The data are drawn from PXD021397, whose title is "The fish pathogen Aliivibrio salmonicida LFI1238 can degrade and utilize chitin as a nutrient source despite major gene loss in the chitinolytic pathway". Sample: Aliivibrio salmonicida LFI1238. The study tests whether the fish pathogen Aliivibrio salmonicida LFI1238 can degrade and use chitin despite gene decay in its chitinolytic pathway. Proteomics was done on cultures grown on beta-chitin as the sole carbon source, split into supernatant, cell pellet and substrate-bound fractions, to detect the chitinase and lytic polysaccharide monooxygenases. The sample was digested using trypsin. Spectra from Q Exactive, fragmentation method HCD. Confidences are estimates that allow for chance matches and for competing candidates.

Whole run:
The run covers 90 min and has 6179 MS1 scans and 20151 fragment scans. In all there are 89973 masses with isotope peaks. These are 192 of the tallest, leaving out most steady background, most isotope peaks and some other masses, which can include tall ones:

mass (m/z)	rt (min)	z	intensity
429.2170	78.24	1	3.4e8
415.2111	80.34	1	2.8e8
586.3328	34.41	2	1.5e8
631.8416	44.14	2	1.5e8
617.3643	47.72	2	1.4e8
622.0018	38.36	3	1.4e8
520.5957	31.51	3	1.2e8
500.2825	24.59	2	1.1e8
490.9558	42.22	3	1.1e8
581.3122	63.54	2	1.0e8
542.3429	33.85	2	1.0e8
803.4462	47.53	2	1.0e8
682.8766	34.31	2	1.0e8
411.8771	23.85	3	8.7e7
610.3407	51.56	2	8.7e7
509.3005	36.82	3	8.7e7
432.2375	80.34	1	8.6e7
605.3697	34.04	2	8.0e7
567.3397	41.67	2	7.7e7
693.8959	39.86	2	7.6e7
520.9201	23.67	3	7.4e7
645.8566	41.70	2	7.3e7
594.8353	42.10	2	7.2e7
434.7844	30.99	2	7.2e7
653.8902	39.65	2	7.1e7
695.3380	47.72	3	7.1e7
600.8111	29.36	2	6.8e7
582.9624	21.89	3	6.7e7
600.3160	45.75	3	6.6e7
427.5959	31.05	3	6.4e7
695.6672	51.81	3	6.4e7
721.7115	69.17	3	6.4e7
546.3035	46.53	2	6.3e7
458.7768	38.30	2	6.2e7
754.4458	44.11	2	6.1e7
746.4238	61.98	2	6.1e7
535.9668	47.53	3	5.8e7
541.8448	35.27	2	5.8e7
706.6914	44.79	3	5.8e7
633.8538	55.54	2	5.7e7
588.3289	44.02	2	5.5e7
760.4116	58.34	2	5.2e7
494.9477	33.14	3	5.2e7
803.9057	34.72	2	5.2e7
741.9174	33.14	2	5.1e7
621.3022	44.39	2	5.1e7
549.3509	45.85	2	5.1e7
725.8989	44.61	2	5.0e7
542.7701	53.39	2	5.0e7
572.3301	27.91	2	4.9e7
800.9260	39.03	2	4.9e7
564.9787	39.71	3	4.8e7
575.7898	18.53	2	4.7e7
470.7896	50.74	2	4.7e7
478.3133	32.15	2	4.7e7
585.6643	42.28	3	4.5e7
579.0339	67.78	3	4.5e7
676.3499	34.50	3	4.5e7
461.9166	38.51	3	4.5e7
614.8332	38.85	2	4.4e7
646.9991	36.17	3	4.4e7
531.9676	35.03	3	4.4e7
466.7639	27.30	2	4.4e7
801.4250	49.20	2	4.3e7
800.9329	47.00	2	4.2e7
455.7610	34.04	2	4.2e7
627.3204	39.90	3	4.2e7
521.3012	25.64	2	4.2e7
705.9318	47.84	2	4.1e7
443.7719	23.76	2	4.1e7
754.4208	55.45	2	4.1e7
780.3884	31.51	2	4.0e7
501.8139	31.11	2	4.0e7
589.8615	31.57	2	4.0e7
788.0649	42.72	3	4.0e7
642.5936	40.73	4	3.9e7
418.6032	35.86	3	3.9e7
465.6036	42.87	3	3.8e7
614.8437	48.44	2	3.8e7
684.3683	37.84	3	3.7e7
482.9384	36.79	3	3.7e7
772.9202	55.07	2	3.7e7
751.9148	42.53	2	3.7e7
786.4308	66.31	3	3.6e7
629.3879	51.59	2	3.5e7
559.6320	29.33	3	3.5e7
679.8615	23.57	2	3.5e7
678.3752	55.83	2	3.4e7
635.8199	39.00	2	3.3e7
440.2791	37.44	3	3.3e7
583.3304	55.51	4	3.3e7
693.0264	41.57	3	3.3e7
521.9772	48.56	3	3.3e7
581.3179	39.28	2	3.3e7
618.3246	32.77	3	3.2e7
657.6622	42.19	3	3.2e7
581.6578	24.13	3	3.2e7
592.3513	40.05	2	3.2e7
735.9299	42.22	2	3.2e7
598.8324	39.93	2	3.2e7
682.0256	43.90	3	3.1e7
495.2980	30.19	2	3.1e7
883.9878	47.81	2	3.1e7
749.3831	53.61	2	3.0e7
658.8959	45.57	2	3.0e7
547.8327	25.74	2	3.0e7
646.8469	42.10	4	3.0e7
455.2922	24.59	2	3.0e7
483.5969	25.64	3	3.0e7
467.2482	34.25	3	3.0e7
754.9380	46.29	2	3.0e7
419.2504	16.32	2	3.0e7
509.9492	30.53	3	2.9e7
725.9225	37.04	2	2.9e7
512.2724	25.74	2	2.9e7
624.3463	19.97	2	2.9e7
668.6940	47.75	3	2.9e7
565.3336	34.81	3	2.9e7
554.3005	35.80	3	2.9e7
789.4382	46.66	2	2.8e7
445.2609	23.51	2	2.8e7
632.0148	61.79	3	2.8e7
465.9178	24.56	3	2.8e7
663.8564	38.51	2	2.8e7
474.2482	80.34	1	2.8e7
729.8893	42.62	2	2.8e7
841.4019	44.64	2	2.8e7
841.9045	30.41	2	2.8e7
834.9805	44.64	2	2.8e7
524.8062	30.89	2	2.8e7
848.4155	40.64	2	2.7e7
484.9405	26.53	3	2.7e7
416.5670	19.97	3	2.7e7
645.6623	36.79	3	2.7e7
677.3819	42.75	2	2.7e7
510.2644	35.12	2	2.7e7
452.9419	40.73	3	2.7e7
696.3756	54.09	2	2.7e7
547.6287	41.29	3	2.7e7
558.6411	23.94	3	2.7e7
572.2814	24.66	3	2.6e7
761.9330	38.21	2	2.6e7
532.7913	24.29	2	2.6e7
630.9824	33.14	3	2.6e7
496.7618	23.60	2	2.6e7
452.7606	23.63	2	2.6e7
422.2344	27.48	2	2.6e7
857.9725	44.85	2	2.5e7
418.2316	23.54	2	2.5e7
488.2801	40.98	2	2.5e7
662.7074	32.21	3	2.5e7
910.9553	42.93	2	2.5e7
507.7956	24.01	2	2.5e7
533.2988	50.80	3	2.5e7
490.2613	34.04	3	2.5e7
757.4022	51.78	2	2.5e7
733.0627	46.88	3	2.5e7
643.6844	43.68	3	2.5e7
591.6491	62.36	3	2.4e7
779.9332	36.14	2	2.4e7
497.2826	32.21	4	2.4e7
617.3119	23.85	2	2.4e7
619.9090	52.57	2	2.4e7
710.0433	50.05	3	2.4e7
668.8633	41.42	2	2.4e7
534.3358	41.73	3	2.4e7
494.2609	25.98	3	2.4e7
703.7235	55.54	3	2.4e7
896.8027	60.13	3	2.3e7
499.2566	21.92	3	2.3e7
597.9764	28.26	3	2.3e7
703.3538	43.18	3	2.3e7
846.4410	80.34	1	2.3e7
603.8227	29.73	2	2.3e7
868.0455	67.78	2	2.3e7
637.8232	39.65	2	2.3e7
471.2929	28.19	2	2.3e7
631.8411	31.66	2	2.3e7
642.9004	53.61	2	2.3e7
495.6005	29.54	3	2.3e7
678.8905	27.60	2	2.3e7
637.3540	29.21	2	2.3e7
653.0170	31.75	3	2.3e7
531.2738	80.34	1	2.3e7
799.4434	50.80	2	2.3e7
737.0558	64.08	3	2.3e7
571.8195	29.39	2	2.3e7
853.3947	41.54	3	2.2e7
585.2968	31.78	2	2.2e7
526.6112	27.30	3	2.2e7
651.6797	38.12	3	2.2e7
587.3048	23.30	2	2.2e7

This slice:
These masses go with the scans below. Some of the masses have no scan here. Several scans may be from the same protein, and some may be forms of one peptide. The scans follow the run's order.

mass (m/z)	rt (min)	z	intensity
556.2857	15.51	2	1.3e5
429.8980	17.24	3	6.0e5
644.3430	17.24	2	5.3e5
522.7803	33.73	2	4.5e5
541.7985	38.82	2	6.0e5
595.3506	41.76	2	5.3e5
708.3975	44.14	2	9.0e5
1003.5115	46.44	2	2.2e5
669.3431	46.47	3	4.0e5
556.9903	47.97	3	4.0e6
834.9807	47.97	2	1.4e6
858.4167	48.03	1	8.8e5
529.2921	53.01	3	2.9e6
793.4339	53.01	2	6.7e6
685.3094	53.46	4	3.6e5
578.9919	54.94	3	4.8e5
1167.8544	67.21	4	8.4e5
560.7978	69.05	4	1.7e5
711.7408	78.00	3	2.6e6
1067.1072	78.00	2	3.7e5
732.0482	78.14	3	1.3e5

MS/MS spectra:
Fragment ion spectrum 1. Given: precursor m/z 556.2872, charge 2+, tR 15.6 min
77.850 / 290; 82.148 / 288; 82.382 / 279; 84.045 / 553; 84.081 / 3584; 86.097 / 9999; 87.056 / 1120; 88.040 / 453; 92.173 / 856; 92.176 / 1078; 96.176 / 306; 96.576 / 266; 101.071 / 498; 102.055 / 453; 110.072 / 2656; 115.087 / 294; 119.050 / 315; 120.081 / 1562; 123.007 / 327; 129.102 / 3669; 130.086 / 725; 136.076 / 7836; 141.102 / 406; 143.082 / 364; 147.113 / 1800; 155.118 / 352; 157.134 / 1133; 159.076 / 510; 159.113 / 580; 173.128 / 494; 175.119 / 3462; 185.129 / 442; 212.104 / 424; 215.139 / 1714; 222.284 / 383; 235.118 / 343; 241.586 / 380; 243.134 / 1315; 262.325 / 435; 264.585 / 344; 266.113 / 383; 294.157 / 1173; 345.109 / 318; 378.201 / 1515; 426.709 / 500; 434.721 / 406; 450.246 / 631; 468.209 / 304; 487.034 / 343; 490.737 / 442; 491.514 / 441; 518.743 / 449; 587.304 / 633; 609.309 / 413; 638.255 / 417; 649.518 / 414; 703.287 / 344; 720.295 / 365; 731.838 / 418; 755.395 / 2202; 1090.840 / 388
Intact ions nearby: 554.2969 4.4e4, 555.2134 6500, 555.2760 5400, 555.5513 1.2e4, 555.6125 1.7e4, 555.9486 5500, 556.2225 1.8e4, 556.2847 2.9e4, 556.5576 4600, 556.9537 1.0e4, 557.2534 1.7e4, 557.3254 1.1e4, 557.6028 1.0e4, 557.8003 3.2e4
Explained peaks: [(175.119, "y1"), (450.246, "y4"), (587.304, "y5"), (294.157, "y5++"), (755.395, "y7"), (378.201, "y7++"), (243.134, "b2"), (426.709, "y8-NH3++"), (490.737, "y9-H2O++"), (215.139, "a2"), (212.104, "int NP"), (84.045, "E-H2O immonium"), (86.097, "L/I immonium"), (87.056, "N immonium"), (102.055, "E immonium"), (110.072, "H immonium"), (120.081, "F immonium")]
Proposed peptides:
* IENPAHGFAR (prob. 98%)
Protein: Putative glucose-6-phosphate 1-epimerase (VSAL_I1848, B6ENN9)

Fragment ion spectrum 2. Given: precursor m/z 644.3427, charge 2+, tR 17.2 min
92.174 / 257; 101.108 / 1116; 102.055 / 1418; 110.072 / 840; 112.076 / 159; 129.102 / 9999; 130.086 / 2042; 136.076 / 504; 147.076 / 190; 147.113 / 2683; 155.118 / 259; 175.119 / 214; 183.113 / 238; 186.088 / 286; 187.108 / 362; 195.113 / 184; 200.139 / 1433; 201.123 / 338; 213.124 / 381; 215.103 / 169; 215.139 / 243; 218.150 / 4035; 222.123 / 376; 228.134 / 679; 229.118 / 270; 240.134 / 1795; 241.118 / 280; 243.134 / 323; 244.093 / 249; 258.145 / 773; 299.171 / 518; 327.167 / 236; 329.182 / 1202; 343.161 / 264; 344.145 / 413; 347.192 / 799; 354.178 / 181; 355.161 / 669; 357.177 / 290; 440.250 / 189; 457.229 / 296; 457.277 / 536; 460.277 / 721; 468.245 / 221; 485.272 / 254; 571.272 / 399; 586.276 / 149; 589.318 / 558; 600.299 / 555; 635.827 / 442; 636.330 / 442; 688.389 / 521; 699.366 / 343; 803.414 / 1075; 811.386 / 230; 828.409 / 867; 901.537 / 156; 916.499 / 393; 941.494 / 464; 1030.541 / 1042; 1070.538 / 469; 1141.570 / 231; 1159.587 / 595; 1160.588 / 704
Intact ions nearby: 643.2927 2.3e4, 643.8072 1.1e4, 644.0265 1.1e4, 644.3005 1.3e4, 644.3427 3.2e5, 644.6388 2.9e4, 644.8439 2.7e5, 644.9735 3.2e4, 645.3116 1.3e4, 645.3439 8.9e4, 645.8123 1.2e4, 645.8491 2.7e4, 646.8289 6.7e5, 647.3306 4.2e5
Explained peaks: [(147.113, "y1"), (218.150, "y2"), (347.192, "y3"), (460.277, "y4"), (589.318, "y5"), (688.389, "y6"), (803.414, "y7"), (916.499, "y8"), (1030.541, "y9"), (1159.587, "y10"), (258.145, "b2"), (485.272, "b4"), (600.299, "b5"), (699.366, "b6"), (828.409, "b7"), (941.494, "b8"), (1070.538, "b9"), (1141.570, "b10"), (129.102, "y1-H2O"), (130.086, "y1-NH3"), (200.139, "y2-H2O"), (201.123, "y2-NH3"), (329.182, "y3-H2O"), (240.134, "b2-H2O"), (241.118, "b2-NH3"), (354.178, "b3-H2O"), (355.161, "b3-NH3"), (468.245, "b4-NH3"), (811.386, "b7-NH3"), (101.108, "a1"), (457.277, "a4"), (635.827, "precursor-NH3++"), (187.108, "int DV-CO"), (215.103, "int DV"), (215.139, "int EI-CO"), (228.134, "int NI"), (229.118, "int ID"), (243.134, "int EI"), (244.093, "int EN"), (343.161, "int NID"), (344.145, "int DVE"), (357.177, "int ENI"), (457.229, "int IDVE"), (102.055, "E immonium"), (636.330, "precursor-NH3++ isotope"), (1160.588, "y10 isotope")]
Proposed peptides:
* KENIDVEIEAK (prob. 99%)
Protein: PTS system, Lactose/Cellobiose specific IIB subunit (VSAL_I1659, B6EMG0)

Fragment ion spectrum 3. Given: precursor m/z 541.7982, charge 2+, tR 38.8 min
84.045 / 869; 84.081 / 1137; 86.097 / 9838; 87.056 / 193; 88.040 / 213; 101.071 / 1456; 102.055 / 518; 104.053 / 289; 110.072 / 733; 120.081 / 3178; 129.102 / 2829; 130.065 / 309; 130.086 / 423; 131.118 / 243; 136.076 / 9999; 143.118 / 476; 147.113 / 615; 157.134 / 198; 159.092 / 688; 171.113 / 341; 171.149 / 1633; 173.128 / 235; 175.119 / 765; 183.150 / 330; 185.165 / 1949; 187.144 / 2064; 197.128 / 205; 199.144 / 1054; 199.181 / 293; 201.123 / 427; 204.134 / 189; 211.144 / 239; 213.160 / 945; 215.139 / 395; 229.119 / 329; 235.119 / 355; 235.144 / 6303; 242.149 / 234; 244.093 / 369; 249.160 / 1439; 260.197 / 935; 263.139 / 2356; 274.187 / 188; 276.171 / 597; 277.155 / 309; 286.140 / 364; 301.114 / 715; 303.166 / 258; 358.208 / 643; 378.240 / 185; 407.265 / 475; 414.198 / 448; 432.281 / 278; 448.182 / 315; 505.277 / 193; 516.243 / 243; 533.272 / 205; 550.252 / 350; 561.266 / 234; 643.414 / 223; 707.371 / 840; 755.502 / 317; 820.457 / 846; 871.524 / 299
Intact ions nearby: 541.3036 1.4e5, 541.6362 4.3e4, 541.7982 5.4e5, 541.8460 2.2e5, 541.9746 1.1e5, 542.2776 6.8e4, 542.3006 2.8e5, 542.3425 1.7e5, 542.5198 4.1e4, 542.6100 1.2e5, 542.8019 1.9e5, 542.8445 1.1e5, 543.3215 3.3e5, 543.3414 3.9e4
Explained peaks: [(260.197, "y2"), (407.265, "y3"), (707.371, "y6"), (820.457, "y7"), (263.139, "b2"), (358.208, "b3-H2O"), (235.144, "a2"), (143.118, "int LG-CO"), (171.113, "int LG"), (244.093, "int DQ"), (249.160, "int YL-CO"), (276.171, "int FK"), (277.155, "int YL"), (286.140, "int LGD"), (301.114, "int GDQ"), (414.198, "int LGDQ"), (448.182, "int GDQF"), (84.045, "Q-NH3 immonium"), (84.081, "K-NH3 immonium"), (86.097, "L/I immonium"), (88.040, "D immonium"), (101.071, "Q immonium"), (120.081, "F immonium"), (136.076, "Y immonium")]
Proposed peptides:
* VYLGDQFKL (prob. 98%)
Protein: Lipopolysaccharide export system ATP-binding protein LptB (VSAL_I0499, B6EMA3)

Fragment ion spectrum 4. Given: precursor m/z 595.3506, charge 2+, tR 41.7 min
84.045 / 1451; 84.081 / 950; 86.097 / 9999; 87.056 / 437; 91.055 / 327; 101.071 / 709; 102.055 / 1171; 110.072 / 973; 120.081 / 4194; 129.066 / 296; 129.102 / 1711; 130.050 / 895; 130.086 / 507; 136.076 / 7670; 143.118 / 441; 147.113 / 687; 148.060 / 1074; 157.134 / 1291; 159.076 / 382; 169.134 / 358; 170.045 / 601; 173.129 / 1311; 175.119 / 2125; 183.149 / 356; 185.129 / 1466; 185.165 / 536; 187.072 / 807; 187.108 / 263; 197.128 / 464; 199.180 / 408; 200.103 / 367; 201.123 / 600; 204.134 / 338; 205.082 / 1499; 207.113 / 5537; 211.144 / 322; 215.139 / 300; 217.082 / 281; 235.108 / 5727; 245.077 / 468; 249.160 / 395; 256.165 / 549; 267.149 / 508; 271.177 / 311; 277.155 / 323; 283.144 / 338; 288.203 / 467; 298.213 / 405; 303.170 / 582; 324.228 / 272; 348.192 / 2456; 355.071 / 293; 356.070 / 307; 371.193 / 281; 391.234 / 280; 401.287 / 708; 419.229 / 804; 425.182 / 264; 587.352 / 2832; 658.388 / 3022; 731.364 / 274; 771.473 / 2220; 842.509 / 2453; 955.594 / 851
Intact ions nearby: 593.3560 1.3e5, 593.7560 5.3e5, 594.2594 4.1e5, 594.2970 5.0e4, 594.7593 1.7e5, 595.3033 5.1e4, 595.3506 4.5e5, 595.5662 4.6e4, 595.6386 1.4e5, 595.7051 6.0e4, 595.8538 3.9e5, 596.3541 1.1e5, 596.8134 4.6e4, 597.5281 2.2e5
Explained peaks: [(175.119, "y1"), (288.203, "y2"), (401.287, "y3"), (587.352, "y5"), (658.388, "y6"), (771.473, "y7"), (842.509, "y8"), (955.594, "y9"), (235.108, "b2"), (348.192, "b3"), (419.229, "b4"), (271.177, "y2-NH3"), (207.113, "a2"), (391.234, "a4"), (101.071, "int AG-CO"), (129.066, "int AG"), (157.134, "int LA-CO"), (159.076, "int GE-CO"), (185.129, "int LA"), (187.072, "int GE"), (249.160, "int YL-CO"), (256.165, "int ALA"), (277.155, "int YL"), (298.213, "int LAL"), (371.193, "int LAGE"), (84.045, "E-H2O immonium"), (86.097, "L/I immonium"), (102.055, "E immonium"), (136.076, "Y immonium")]
Proposed peptides:
* AYLALAGEIIR (prob. 99%)
Protein: Chromosome partitioning protein, sporulation initiation inhibitor protein Soj (VSAL_I3068, B6EHU6)

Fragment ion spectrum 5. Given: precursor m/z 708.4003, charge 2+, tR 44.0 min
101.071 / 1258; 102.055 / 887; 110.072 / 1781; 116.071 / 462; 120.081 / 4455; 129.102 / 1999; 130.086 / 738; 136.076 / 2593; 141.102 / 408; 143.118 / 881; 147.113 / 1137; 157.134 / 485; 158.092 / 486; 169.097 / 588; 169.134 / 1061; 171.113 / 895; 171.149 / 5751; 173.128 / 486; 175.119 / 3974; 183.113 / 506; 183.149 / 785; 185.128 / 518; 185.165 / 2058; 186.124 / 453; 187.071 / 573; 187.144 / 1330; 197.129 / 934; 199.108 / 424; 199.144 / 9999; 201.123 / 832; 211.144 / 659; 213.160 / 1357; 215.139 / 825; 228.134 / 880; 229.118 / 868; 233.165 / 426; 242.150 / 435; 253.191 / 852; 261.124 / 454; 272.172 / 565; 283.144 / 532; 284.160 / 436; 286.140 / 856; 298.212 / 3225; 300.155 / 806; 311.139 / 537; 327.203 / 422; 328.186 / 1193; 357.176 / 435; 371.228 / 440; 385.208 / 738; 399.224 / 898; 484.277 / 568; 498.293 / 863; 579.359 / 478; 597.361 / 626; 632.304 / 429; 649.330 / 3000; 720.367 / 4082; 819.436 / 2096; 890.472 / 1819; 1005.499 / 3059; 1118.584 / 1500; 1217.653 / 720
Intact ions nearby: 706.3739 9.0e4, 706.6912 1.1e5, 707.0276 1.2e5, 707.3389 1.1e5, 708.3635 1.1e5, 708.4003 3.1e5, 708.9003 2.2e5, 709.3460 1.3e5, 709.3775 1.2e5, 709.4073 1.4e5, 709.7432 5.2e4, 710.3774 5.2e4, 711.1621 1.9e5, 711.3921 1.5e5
Explained peaks: [(175.119, "y1"), (649.330, "y5"), (720.367, "y6"), (819.436, "y7"), (890.472, "y8"), (1005.499, "y9"), (1118.584, "y10"), (1217.653, "y11"), (199.144, "b2"), (298.212, "b3"), (597.361, "b6"), (158.092, "y1-NH3"), (632.304, "y5-NH3"), (171.149, "a2"), (141.102, "int AP-CO"), (143.118, "int AV-CO"), (169.097, "int AP"), (171.113, "int AV"), (185.165, "int VL-CO"), (187.071, "int DA"), (201.123, "int LD-CO"), (213.160, "int VL"), (229.118, "int LD"), (242.150, "int AVA"), (261.124, "int PY"), (286.140, "int DAV"), (300.155, "int LDA"), (328.186, "int VLD"), (357.176, "int DAVA"), (399.224, "int VLDA"), (136.076, "Y immonium")]
Proposed peptides:
* VVVLDAVAPYVDR (prob. 99%)
Protein: Exported protein (VSAL_II0268, B6EQP5)

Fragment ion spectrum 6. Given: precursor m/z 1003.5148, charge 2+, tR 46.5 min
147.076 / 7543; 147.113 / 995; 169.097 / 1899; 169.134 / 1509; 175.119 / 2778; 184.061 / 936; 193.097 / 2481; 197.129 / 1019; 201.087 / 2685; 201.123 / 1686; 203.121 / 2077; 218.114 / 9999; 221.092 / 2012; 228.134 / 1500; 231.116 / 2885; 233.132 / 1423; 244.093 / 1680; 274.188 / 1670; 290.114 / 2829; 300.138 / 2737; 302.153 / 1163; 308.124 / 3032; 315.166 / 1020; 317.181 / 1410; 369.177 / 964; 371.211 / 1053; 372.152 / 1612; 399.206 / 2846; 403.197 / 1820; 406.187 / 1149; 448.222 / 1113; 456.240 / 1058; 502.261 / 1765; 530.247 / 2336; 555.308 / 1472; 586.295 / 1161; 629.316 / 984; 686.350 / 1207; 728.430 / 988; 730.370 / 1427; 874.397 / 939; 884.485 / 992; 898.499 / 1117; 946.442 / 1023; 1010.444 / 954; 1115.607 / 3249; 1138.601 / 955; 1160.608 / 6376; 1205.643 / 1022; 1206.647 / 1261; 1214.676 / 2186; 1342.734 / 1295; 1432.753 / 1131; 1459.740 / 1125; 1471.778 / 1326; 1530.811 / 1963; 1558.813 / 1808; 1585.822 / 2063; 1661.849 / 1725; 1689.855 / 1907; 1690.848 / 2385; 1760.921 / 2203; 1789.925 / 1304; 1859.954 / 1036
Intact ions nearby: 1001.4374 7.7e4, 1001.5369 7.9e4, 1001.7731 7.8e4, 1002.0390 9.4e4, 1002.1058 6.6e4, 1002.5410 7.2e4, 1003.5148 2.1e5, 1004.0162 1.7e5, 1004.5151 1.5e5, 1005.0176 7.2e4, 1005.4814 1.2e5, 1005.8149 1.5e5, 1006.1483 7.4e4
Explained peaks: [(147.076, "y1"), (218.114, "y2"), (317.181, "y3"), (448.222, "y4"), (1115.607, "y10"), (1214.676, "y11"), (1342.734, "y12"), (1471.778, "y13"), (1585.822, "y14"), (221.092, "b2"), (308.124, "b3"), (1160.608, "b10"), (1459.740, "b13"), (730.370, "b13++"), (1558.813, "b14"), (1689.855, "b15"), (1859.954, "b17"), (201.087, "y2-NH3"), (290.114, "b3-H2O"), (403.197, "b4-H2O"), (874.397, "b8-NH3"), (193.097, "a2"), (1530.811, "a14"), (1661.849, "a15"), (169.097, "int PA"), (201.123, "int SL"), (203.121, "int MV-CO"), (228.134, "int LN"), (231.116, "int MV"), (244.093, "int NE"), (300.138, "int PAM"), (302.153, "int AMV"), (315.166, "int SLN"), (372.152, "int NEQ"), (399.206, "int PAMV"), (456.240, "int RPAM"), (530.247, "int PAMVM"), (629.316, "int PAMVMV"), (1690.848, "b15 isotope")]
Proposed peptides:
* GYSLNEQVIRPAMVMVAQ (prob. 99%)
Protein: Protein GrpE (grpE, B6EKA3)

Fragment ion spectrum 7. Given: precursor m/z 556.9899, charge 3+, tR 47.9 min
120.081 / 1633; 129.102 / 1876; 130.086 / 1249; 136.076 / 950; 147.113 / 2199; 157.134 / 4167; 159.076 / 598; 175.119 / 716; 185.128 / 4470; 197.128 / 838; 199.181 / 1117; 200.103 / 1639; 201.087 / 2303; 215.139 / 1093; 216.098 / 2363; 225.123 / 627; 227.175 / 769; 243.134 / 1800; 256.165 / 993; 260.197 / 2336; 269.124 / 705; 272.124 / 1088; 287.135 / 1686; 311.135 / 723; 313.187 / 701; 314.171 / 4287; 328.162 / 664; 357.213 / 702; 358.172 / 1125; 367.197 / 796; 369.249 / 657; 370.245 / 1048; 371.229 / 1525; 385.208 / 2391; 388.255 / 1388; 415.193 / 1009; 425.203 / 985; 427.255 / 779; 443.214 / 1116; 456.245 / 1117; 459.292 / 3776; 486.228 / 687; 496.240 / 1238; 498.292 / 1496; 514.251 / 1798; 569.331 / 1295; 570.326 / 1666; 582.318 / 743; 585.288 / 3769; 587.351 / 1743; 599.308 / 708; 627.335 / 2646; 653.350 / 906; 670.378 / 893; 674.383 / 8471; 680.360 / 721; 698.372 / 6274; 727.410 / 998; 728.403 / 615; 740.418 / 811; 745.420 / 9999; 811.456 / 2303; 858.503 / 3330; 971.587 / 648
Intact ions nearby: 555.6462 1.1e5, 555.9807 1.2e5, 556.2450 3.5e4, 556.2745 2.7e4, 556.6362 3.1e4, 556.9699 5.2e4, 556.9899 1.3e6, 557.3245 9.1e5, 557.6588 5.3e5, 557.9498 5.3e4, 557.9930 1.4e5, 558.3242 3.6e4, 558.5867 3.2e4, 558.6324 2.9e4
Explained peaks: [(147.113, "y1"), (260.197, "y2"), (388.255, "y3"), (459.292, "y4"), (587.351, "y5"), (674.383, "y6"), (745.420, "y7"), (858.503, "y8"), (971.587, "y9"), (185.128, "b2"), (314.171, "b3"), (427.255, "b4"), (627.335, "b6"), (698.372, "b7"), (811.456, "b8"), (129.102, "y1-H2O"), (130.086, "y1-NH3"), (370.245, "y3-H2O"), (371.229, "y3-NH3"), (570.326, "y5-NH3"), (727.410, "y7-H2O"), (680.360, "b7-H2O"), (157.134, "a2"), (670.378, "a7"), (159.076, "int AS"), (199.181, "int LL-CO"), (200.103, "int QA"), (201.087, "int AE"), (215.139, "int EL-CO"), (216.098, "int SQ"), (225.123, "int EL-H2O"), (227.175, "int LL"), (243.134, "int EL"), (256.165, "int AAL"), (269.124, "int ASQ-H2O"), (272.124, "int EAA"), (287.135, "int ASQ"), (313.187, "int AQL"), (328.162, "int QAQ"), (358.172, "int ASQA"), (369.249, "int AALL"), (385.208, "int LEAA"), (415.193, "int SQAQ"), (443.214, "int AELE")]
Proposed peptides:
* IAELEAALLASQAQLK (prob. 99%)
Protein: Protein GrpE (grpE, B6EKA3)

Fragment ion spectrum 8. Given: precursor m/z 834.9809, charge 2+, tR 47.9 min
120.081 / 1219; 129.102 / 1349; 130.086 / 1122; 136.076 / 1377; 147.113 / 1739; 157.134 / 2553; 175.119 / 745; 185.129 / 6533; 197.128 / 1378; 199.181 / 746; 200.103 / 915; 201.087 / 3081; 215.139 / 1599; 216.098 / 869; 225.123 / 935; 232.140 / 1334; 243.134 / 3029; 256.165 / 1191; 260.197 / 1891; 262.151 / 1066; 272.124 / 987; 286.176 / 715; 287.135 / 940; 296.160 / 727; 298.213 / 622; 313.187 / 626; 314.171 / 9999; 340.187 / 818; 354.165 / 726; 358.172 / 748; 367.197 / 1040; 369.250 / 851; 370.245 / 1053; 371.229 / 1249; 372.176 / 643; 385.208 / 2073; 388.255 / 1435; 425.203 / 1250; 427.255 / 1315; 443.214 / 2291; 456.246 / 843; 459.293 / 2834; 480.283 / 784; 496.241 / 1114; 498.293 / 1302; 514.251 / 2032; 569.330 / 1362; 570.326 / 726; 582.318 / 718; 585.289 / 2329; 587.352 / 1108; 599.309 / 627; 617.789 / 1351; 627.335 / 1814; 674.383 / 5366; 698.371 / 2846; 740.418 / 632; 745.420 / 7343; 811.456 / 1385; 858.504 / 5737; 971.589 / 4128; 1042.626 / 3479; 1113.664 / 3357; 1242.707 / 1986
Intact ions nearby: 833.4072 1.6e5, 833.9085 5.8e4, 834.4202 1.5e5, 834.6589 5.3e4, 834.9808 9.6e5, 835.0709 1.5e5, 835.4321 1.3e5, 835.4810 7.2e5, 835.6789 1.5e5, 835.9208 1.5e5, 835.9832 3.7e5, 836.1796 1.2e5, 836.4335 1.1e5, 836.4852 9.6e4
The same neutral mass as scan 7, at another charge and at about the same time. Recurring here: scan 7's y2, y3, y4, y5, y6, y7, y8 and y9.
Explained peaks: [(147.113, "y1"), (260.197, "y2"), (388.255, "y3"), (459.293, "y4"), (587.352, "y5"), (674.383, "y6"), (745.420, "y7"), (858.504, "y8"), (971.589, "y9"), (1042.626, "y10"), (1113.664, "y11"), (1242.707, "y12"), (185.129, "b2"), (314.171, "b3"), (427.255, "b4"), (627.335, "b6"), (698.371, "b7"), (811.456, "b8"), (129.102, "y1-H2O"), (130.086, "y1-NH3"), (370.245, "y3-H2O"), (371.229, "y3-NH3"), (570.326, "y5-NH3"), (296.160, "b3-H2O"), (157.134, "a2"), (286.176, "a3"), (200.103, "int QA"), (201.087, "int AE"), (215.139, "int EL-CO"), (216.098, "int SQ"), (225.123, "int EL-H2O"), (243.134, "int EL"), (256.165, "int AAL"), (272.124, "int EAA"), (287.135, "int ASQ"), (298.213, "int ALL"), (313.187, "int AQL"), (354.165, "int ELE-H2O"), (358.172, "int ASQA"), (369.250, "int AALL"), (372.176, "int ELE"), (385.208, "int LEAA"), (443.214, "int AELE")]
Proposed peptides:
* IAELEAALLASQAQLK (prob. 99%)
Protein: Protein GrpE (grpE, B6EKA3)

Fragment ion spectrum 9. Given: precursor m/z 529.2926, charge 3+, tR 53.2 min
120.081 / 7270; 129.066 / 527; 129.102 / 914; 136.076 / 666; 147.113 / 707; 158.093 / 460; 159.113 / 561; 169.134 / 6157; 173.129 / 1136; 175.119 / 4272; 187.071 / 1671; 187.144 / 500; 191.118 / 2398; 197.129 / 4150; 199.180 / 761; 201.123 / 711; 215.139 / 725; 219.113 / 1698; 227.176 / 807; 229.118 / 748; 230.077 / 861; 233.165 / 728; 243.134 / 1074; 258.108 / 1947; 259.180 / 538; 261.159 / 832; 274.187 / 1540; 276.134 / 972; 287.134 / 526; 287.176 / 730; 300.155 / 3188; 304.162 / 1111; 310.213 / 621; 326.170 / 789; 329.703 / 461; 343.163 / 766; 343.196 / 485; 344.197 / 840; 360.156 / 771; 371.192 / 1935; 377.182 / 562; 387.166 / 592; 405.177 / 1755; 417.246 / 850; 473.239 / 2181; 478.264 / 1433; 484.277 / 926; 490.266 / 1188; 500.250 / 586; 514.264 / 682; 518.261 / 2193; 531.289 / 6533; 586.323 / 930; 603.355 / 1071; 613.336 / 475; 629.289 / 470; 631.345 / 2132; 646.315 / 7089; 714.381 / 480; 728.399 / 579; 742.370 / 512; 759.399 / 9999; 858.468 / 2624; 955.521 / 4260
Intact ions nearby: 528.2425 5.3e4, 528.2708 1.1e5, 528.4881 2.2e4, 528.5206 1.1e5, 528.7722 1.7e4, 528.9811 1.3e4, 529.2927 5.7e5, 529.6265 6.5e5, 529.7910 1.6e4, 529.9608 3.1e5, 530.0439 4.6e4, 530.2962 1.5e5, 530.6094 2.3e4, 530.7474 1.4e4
Explained peaks: [(175.119, "y1"), (304.162, "y2"), (417.246, "y3"), (531.289, "y4"), (646.315, "y5"), (759.399, "y6"), (858.468, "y7"), (955.521, "y8"), (478.264, "y8++"), (219.113, "b2"), (276.134, "b3"), (405.177, "b4"), (518.261, "b5"), (631.345, "b6"), (728.399, "b7"), (158.093, "y1-NH3"), (287.134, "y2-NH3"), (514.264, "y4-NH3"), (629.289, "y5-NH3"), (742.370, "y6-NH3"), (387.166, "b4-H2O"), (500.250, "b5-H2O"), (613.336, "b6-H2O"), (191.118, "a2"), (377.182, "a4"), (490.266, "a5"), (129.066, "int AG"), (169.134, "int PV-CO"), (187.071, "int GE"), (197.129, "int PV"), (199.180, "int LL-CO"), (201.123, "int ID-CO"), (215.139, "int EL-CO"), (227.176, "int LL"), (229.118, "int ID"), (230.077, "int DN"), (243.134, "int EL"), (258.108, "int AGE"), (300.155, "int GEL"), (310.213, "int LPV"), (343.163, "int IDN"), (371.192, "int AGEL"), (120.081, "F immonium")]
Proposed peptides:
* FAGELLPVIDNLER (prob. 99%)
Protein: Protein GrpE (grpE, B6EKA3)

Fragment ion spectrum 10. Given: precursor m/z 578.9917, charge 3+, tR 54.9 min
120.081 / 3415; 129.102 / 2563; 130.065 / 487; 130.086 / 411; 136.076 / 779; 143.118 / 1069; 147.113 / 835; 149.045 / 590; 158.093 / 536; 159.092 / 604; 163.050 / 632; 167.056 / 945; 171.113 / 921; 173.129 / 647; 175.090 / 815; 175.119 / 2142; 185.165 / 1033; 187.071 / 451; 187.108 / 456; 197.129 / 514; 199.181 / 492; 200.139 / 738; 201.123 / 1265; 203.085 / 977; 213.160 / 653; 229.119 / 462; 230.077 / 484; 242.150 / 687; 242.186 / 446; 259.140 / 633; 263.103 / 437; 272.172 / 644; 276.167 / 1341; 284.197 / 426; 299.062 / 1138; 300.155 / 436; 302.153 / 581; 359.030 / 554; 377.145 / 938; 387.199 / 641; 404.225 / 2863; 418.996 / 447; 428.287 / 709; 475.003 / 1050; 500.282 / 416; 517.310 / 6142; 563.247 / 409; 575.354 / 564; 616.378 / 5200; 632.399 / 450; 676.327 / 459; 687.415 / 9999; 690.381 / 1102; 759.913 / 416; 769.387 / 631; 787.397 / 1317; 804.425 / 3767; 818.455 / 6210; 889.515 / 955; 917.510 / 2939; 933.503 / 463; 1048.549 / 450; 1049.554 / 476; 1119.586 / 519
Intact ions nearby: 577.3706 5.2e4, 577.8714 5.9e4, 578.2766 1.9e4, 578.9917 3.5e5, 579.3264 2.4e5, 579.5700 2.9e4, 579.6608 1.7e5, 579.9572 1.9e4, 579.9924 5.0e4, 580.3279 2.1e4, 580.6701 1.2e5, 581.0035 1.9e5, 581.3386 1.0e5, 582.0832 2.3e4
Explained peaks: [(175.119, "y1"), (276.167, "y2"), (404.225, "y3"), (517.310, "y4"), (616.378, "y5"), (687.415, "y6"), (818.455, "y7"), (242.186, "b2"), (428.287, "b4"), (575.354, "b5"), (690.381, "b6"), (804.425, "b7"), (917.510, "b8"), (1048.549, "b9"), (1119.586, "b10"), (158.093, "y1-NH3"), (259.140, "y2-NH3"), (387.199, "y3-NH3"), (500.282, "y4-NH3"), (787.397, "b7-NH3"), (889.515, "a8"), (143.118, "int AV-CO"), (171.113, "int AV"), (173.129, "int LS-CO"), (175.090, "int MA-CO"), (185.165, "int VL-CO"), (187.108, "int SV"), (201.123, "int LS"), (203.085, "int MA"), (213.160, "int VL"), (230.077, "int DN"), (242.150, "int LQ"), (263.103, "int FD"), (284.197, "int AVL"), (302.153, "int MAV"), (377.145, "int FDN"), (120.081, "F immonium"), (1049.554, "b9 isotope")]
Proposed peptides:
* KLSVFDNIMAVLQTR (prob. 99%)
Protein: Lipopolysaccharide export system ATP-binding protein LptB (VSAL_I0499, B6EMA3)

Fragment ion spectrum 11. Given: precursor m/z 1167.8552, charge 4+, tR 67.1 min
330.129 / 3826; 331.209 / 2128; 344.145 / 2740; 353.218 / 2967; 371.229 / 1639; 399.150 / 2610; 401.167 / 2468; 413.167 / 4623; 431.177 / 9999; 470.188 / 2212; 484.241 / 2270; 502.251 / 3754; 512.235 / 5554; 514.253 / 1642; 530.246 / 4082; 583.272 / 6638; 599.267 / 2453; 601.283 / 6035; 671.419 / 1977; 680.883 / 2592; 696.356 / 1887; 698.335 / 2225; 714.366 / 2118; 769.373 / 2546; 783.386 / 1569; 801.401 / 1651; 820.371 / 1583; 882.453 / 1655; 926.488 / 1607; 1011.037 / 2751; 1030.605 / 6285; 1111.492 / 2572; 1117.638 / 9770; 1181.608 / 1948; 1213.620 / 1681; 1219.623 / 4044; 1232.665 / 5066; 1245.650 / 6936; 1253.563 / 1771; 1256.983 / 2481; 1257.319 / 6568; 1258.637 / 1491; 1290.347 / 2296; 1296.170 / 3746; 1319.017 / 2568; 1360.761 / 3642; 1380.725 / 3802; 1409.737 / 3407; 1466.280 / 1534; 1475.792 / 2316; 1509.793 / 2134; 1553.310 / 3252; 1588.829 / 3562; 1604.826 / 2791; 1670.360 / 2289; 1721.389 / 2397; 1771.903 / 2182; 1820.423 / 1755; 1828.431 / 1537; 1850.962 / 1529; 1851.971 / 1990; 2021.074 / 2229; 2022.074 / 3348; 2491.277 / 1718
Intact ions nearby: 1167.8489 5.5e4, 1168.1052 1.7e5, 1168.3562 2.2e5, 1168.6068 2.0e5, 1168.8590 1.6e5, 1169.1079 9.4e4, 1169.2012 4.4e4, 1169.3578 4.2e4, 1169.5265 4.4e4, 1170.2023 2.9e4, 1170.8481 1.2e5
Explained peaks: no assignments
Proposed peptides: not identified

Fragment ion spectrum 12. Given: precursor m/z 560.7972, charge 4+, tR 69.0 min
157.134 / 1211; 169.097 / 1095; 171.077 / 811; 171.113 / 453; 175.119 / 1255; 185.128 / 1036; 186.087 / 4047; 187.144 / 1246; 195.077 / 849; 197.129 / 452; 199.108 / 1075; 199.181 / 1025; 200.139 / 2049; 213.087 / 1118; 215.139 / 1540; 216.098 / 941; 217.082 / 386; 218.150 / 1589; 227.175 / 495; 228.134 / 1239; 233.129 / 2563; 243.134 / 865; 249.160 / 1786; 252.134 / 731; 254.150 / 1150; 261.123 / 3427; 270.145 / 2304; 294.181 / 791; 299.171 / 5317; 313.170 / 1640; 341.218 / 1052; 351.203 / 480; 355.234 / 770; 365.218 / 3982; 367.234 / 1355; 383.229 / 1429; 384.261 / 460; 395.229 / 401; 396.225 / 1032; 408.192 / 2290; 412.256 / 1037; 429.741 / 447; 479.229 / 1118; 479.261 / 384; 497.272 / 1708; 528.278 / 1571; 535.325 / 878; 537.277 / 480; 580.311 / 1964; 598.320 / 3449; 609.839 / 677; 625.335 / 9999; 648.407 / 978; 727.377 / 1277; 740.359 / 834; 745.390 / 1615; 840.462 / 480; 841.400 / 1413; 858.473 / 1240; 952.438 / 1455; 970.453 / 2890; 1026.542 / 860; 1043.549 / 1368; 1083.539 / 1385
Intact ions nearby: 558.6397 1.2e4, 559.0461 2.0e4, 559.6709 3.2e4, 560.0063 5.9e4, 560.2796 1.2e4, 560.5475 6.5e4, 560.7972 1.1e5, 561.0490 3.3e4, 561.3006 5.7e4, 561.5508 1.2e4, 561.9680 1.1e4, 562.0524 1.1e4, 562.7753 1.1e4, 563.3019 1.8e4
Explained peaks: no assignments
Proposed peptides: unknown

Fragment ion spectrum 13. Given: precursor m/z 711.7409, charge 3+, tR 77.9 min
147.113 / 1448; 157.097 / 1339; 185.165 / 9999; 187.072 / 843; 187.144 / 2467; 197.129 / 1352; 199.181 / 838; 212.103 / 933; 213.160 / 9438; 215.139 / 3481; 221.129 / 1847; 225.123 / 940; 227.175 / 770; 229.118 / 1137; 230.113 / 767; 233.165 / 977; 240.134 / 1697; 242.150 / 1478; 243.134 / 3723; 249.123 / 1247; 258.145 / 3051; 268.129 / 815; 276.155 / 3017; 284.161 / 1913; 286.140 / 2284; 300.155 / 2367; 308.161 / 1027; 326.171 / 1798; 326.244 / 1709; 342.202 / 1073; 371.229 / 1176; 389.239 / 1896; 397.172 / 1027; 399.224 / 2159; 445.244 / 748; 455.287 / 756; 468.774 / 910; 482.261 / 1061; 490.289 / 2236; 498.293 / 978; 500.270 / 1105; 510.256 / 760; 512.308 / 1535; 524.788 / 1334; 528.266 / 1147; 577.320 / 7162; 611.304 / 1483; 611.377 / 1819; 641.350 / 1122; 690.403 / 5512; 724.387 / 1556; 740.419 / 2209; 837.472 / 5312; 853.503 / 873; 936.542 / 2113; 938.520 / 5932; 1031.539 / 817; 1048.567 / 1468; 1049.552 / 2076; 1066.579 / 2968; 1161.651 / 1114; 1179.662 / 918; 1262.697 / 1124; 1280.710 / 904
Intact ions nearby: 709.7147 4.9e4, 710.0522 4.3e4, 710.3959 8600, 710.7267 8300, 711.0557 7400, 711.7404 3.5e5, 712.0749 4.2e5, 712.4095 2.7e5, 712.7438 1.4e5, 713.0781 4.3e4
Explained peaks: [(147.113, "y1"), (276.155, "y2"), (389.239, "y3"), (490.289, "y4"), (577.320, "y5"), (690.403, "y6"), (837.472, "y7"), (938.520, "y8"), (1066.579, "y9"), (1179.662, "y10"), (1280.710, "y11"), (213.160, "b2"), (326.244, "b3"), (455.287, "b4"), (512.308, "b5"), (611.377, "b6"), (740.419, "b7"), (853.503, "b8"), (258.145, "y2-H2O"), (371.229, "y3-H2O"), (1048.567, "y9-H2O"), (1049.552, "y9-NH3"), (524.788, "y9-H2O++"), (1161.651, "y10-H2O"), (1262.697, "y11-H2O"), (936.542, "b9-H2O"), (185.165, "a2"), (157.097, "int GV"), (187.072, "int EG"), (187.144, "int LT-CO"), (197.129, "int LT-H2O"), (199.181, "int LL-CO"), (212.103, "int QT-H2O"), (215.139, "int LT"), (221.129, "int TF-CO"), (225.123, "int LE-H2O"), (227.175, "int LL"), (229.118, "int VE"), (230.113, "int QT"), (242.150, "int LQ"), (243.134, "int LE"), (249.123, "int TF"), (268.129, "int EGV-H2O"), (286.140, "int EGV"), (300.155, "int LEG"), (342.202, "int VEL"), (399.224, "int LEGV")]
Proposed peptides:
* VLLEGVELTLQTFISTIEK (prob. 99%)
Protein: Protein GrpE (grpE, B6EKA3)

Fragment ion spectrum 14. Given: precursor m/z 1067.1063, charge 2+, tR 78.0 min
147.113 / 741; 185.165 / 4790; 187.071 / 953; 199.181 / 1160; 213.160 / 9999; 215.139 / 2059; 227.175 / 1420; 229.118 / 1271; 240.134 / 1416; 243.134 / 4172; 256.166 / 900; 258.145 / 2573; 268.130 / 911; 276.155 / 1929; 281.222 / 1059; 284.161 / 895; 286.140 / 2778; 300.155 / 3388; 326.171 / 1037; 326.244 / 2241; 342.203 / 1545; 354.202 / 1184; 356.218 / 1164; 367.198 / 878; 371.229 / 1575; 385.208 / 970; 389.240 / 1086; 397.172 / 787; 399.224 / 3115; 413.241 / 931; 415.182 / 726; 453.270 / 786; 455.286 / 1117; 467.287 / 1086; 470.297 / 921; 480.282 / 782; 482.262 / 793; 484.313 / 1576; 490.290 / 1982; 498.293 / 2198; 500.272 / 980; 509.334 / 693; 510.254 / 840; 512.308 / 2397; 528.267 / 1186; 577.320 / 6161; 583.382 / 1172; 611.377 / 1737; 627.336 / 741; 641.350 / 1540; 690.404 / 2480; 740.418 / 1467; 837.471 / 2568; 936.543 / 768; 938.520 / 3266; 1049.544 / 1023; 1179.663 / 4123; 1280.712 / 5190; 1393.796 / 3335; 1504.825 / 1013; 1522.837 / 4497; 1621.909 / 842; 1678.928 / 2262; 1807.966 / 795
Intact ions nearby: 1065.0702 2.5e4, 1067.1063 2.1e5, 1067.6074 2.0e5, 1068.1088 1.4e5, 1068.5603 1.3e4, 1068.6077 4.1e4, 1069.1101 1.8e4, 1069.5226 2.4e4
The same neutral mass as scan 13, in a different charge state and at about the same time. Shared peaks include that scan's y3, y4, y5, y6, y7, y8, y10 and y11.
Explained peaks: [(147.113, "y1"), (276.155, "y2"), (389.240, "y3"), (490.290, "y4"), (577.320, "y5"), (690.404, "y6"), (837.471, "y7"), (938.520, "y8"), (1179.663, "y10"), (1280.712, "y11"), (1393.796, "y12"), (1522.837, "y13"), (1621.909, "y14"), (1678.928, "y15"), (1807.966, "y16"), (213.160, "b2"), (326.244, "b3"), (455.286, "b4"), (512.308, "b5"), (611.377, "b6"), (740.418, "b7"), (258.145, "y2-H2O"), (371.229, "y3-H2O"), (1049.544, "y9-NH3"), (1504.825, "y13-H2O"), (936.543, "b9-H2O"), (185.165, "a2"), (484.313, "a5"), (583.382, "a6"), (187.071, "int EG"), (199.181, "int LL-CO"), (215.139, "int LT"), (227.175, "int LL"), (229.118, "int VE"), (243.134, "int LE"), (268.130, "int EGV-H2O"), (286.140, "int EGV"), (300.155, "int LEG"), (342.203, "int VEL"), (356.218, "int LLE"), (399.224, "int LEGV"), (413.241, "int LLEG"), (415.182, "int EGVE")]
Proposed peptides:
* VLLEGVELTLQTFISTIEK (prob. 99%)
Protein: Protein GrpE (grpE, B6EKA3)

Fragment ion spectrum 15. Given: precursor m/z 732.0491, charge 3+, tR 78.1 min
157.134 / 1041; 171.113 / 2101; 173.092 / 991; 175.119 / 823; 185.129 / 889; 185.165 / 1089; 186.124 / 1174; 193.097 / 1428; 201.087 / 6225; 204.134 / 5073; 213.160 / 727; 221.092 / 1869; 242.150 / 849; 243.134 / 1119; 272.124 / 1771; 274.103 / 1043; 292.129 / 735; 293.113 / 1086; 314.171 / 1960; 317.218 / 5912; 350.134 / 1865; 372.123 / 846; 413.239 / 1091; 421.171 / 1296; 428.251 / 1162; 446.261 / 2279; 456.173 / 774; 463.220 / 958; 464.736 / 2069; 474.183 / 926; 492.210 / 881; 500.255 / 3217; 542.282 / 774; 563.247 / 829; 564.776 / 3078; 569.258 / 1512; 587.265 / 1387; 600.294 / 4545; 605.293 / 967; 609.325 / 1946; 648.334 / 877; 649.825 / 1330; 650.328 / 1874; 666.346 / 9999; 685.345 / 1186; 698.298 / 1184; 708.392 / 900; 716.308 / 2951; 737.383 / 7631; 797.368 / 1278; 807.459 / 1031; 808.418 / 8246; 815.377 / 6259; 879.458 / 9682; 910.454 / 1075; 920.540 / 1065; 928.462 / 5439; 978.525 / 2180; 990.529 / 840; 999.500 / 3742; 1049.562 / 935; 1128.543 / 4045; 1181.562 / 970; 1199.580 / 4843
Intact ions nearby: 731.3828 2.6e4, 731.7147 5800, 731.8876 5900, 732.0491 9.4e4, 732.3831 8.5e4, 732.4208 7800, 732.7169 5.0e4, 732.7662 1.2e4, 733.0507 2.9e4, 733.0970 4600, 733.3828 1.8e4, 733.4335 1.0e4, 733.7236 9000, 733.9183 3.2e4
Explained peaks: no assignments
Proposed peptides: not identified

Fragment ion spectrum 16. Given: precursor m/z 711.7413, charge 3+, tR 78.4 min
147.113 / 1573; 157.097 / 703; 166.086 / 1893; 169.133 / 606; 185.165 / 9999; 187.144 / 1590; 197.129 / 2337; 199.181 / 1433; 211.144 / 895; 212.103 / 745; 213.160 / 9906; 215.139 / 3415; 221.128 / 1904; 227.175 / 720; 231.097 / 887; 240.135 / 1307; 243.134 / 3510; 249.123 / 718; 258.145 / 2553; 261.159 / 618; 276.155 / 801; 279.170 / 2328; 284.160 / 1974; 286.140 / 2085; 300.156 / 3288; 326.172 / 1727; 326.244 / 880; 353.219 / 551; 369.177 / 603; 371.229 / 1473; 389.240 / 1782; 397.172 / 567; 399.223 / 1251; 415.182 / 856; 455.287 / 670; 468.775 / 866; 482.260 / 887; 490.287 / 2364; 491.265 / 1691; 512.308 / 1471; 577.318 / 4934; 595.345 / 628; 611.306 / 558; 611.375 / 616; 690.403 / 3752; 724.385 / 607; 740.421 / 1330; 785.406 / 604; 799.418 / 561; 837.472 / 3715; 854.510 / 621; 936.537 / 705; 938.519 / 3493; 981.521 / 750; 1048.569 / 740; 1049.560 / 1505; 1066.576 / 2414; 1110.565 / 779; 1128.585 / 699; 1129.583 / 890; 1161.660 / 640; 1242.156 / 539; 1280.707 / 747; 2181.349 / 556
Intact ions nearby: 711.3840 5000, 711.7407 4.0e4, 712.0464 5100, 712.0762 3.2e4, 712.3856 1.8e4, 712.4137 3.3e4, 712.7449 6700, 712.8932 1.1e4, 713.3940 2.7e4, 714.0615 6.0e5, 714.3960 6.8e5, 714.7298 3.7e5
Same precursor as scan 13 and at about the same time. Recurring here: scan 13's y3, y4, y5, y6, y7, y8, y9 and y11.
Explained peaks: [(147.113, "y1"), (276.155, "y2"), (389.240, "y3"), (490.287, "y4"), (577.318, "y5"), (690.403, "y6"), (837.472, "y7"), (938.519, "y8"), (1066.576, "y9"), (1280.707, "y11"), (213.160, "b2"), (326.244, "b3"), (455.287, "b4"), (512.308, "b5"), (611.375, "b6"), (740.421, "b7"), (258.145, "y2-H2O"), (371.229, "y3-H2O"), (1048.569, "y9-H2O"), (1049.560, "y9-NH3"), (1161.660, "y10-H2O"), (936.537, "b9-H2O"), (185.165, "a2"), (157.097, "int GV"), (187.144, "int LT-CO"), (197.129, "int LT-H2O"), (199.181, "int LL-CO"), (215.139, "int LT"), (221.128, "int TF-CO"), (227.175, "int LL"), (243.134, "int LE"), (249.123, "int TF"), (261.159, "int FI"), (286.140, "int EGV"), (300.156, "int LEG"), (399.223, "int LEGV"), (415.182, "int EGVE")]
Proposed peptides:
* VLLEGVELTLQTFISTIEK (prob. 99%)
Protein: Protein GrpE (grpE, B6EKA3)

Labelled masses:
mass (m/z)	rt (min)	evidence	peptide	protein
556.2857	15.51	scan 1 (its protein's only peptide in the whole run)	IENPAHGFAR	Putative glucose-6-phosphate 1-epimerase (B6ENN9) (rests on one peptide)
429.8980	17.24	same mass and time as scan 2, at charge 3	KENIDVEIEAK	PTS system, Lactose/Cellobiose specific IIB subunit (B6EMG0)
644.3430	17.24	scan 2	KENIDVEIEAK	PTS system, Lactose/Cellobiose specific IIB subunit (B6EMG0)
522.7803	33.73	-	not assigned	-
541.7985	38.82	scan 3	VYLGDQFKL	Lipopolysaccharide export system ATP-binding protein LptB (B6EMA3)
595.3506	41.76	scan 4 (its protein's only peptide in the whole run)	AYLALAGEIIR	Chromosome partitioning protein, sporulation initiation inhibitor protein Soj (B6EHU6) (rests on one peptide)
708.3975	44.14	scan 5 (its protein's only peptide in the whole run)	VVVLDAVAPYVDR	Exported protein (B6EQP5) (rests on one peptide)
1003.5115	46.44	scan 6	GYSLNEQVIRPAMVMVAQ	grpE
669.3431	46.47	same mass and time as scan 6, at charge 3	GYSLNEQVIRPAMVMVAQ	grpE
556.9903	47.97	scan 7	IAELEAALLASQAQLK	grpE
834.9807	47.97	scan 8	IAELEAALLASQAQLK	grpE
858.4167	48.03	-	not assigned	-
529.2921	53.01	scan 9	FAGELLPVIDNLER	grpE
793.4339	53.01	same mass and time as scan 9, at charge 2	FAGELLPVIDNLER	grpE
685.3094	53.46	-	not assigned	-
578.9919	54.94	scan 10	KLSVFDNIMAVLQTR	Lipopolysaccharide export system ATP-binding protein LptB (B6EMA3)
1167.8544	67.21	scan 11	not assigned	-
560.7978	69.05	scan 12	not assigned	-
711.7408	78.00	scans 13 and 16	VLLEGVELTLQTFISTIEK	grpE
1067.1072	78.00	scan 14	VLLEGVELTLQTFISTIEK	grpE
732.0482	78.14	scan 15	not assigned	-

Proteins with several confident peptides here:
- Scans 3 and 10: 2 peptides of Lipopolysaccharide export system ATP-binding protein LptB (VSAL_I0499, B6EMA3). These scans cover residues 92-106 and 233-241 of its 241 residues.
- Scans 6, 7, 8, 9, 13, 14 and 16: 4 peptides of Protein GrpE (grpE, B6EKA3). These scans cover residues 41-56, 91-104, 118-136 and 177-194 of its 194 residues.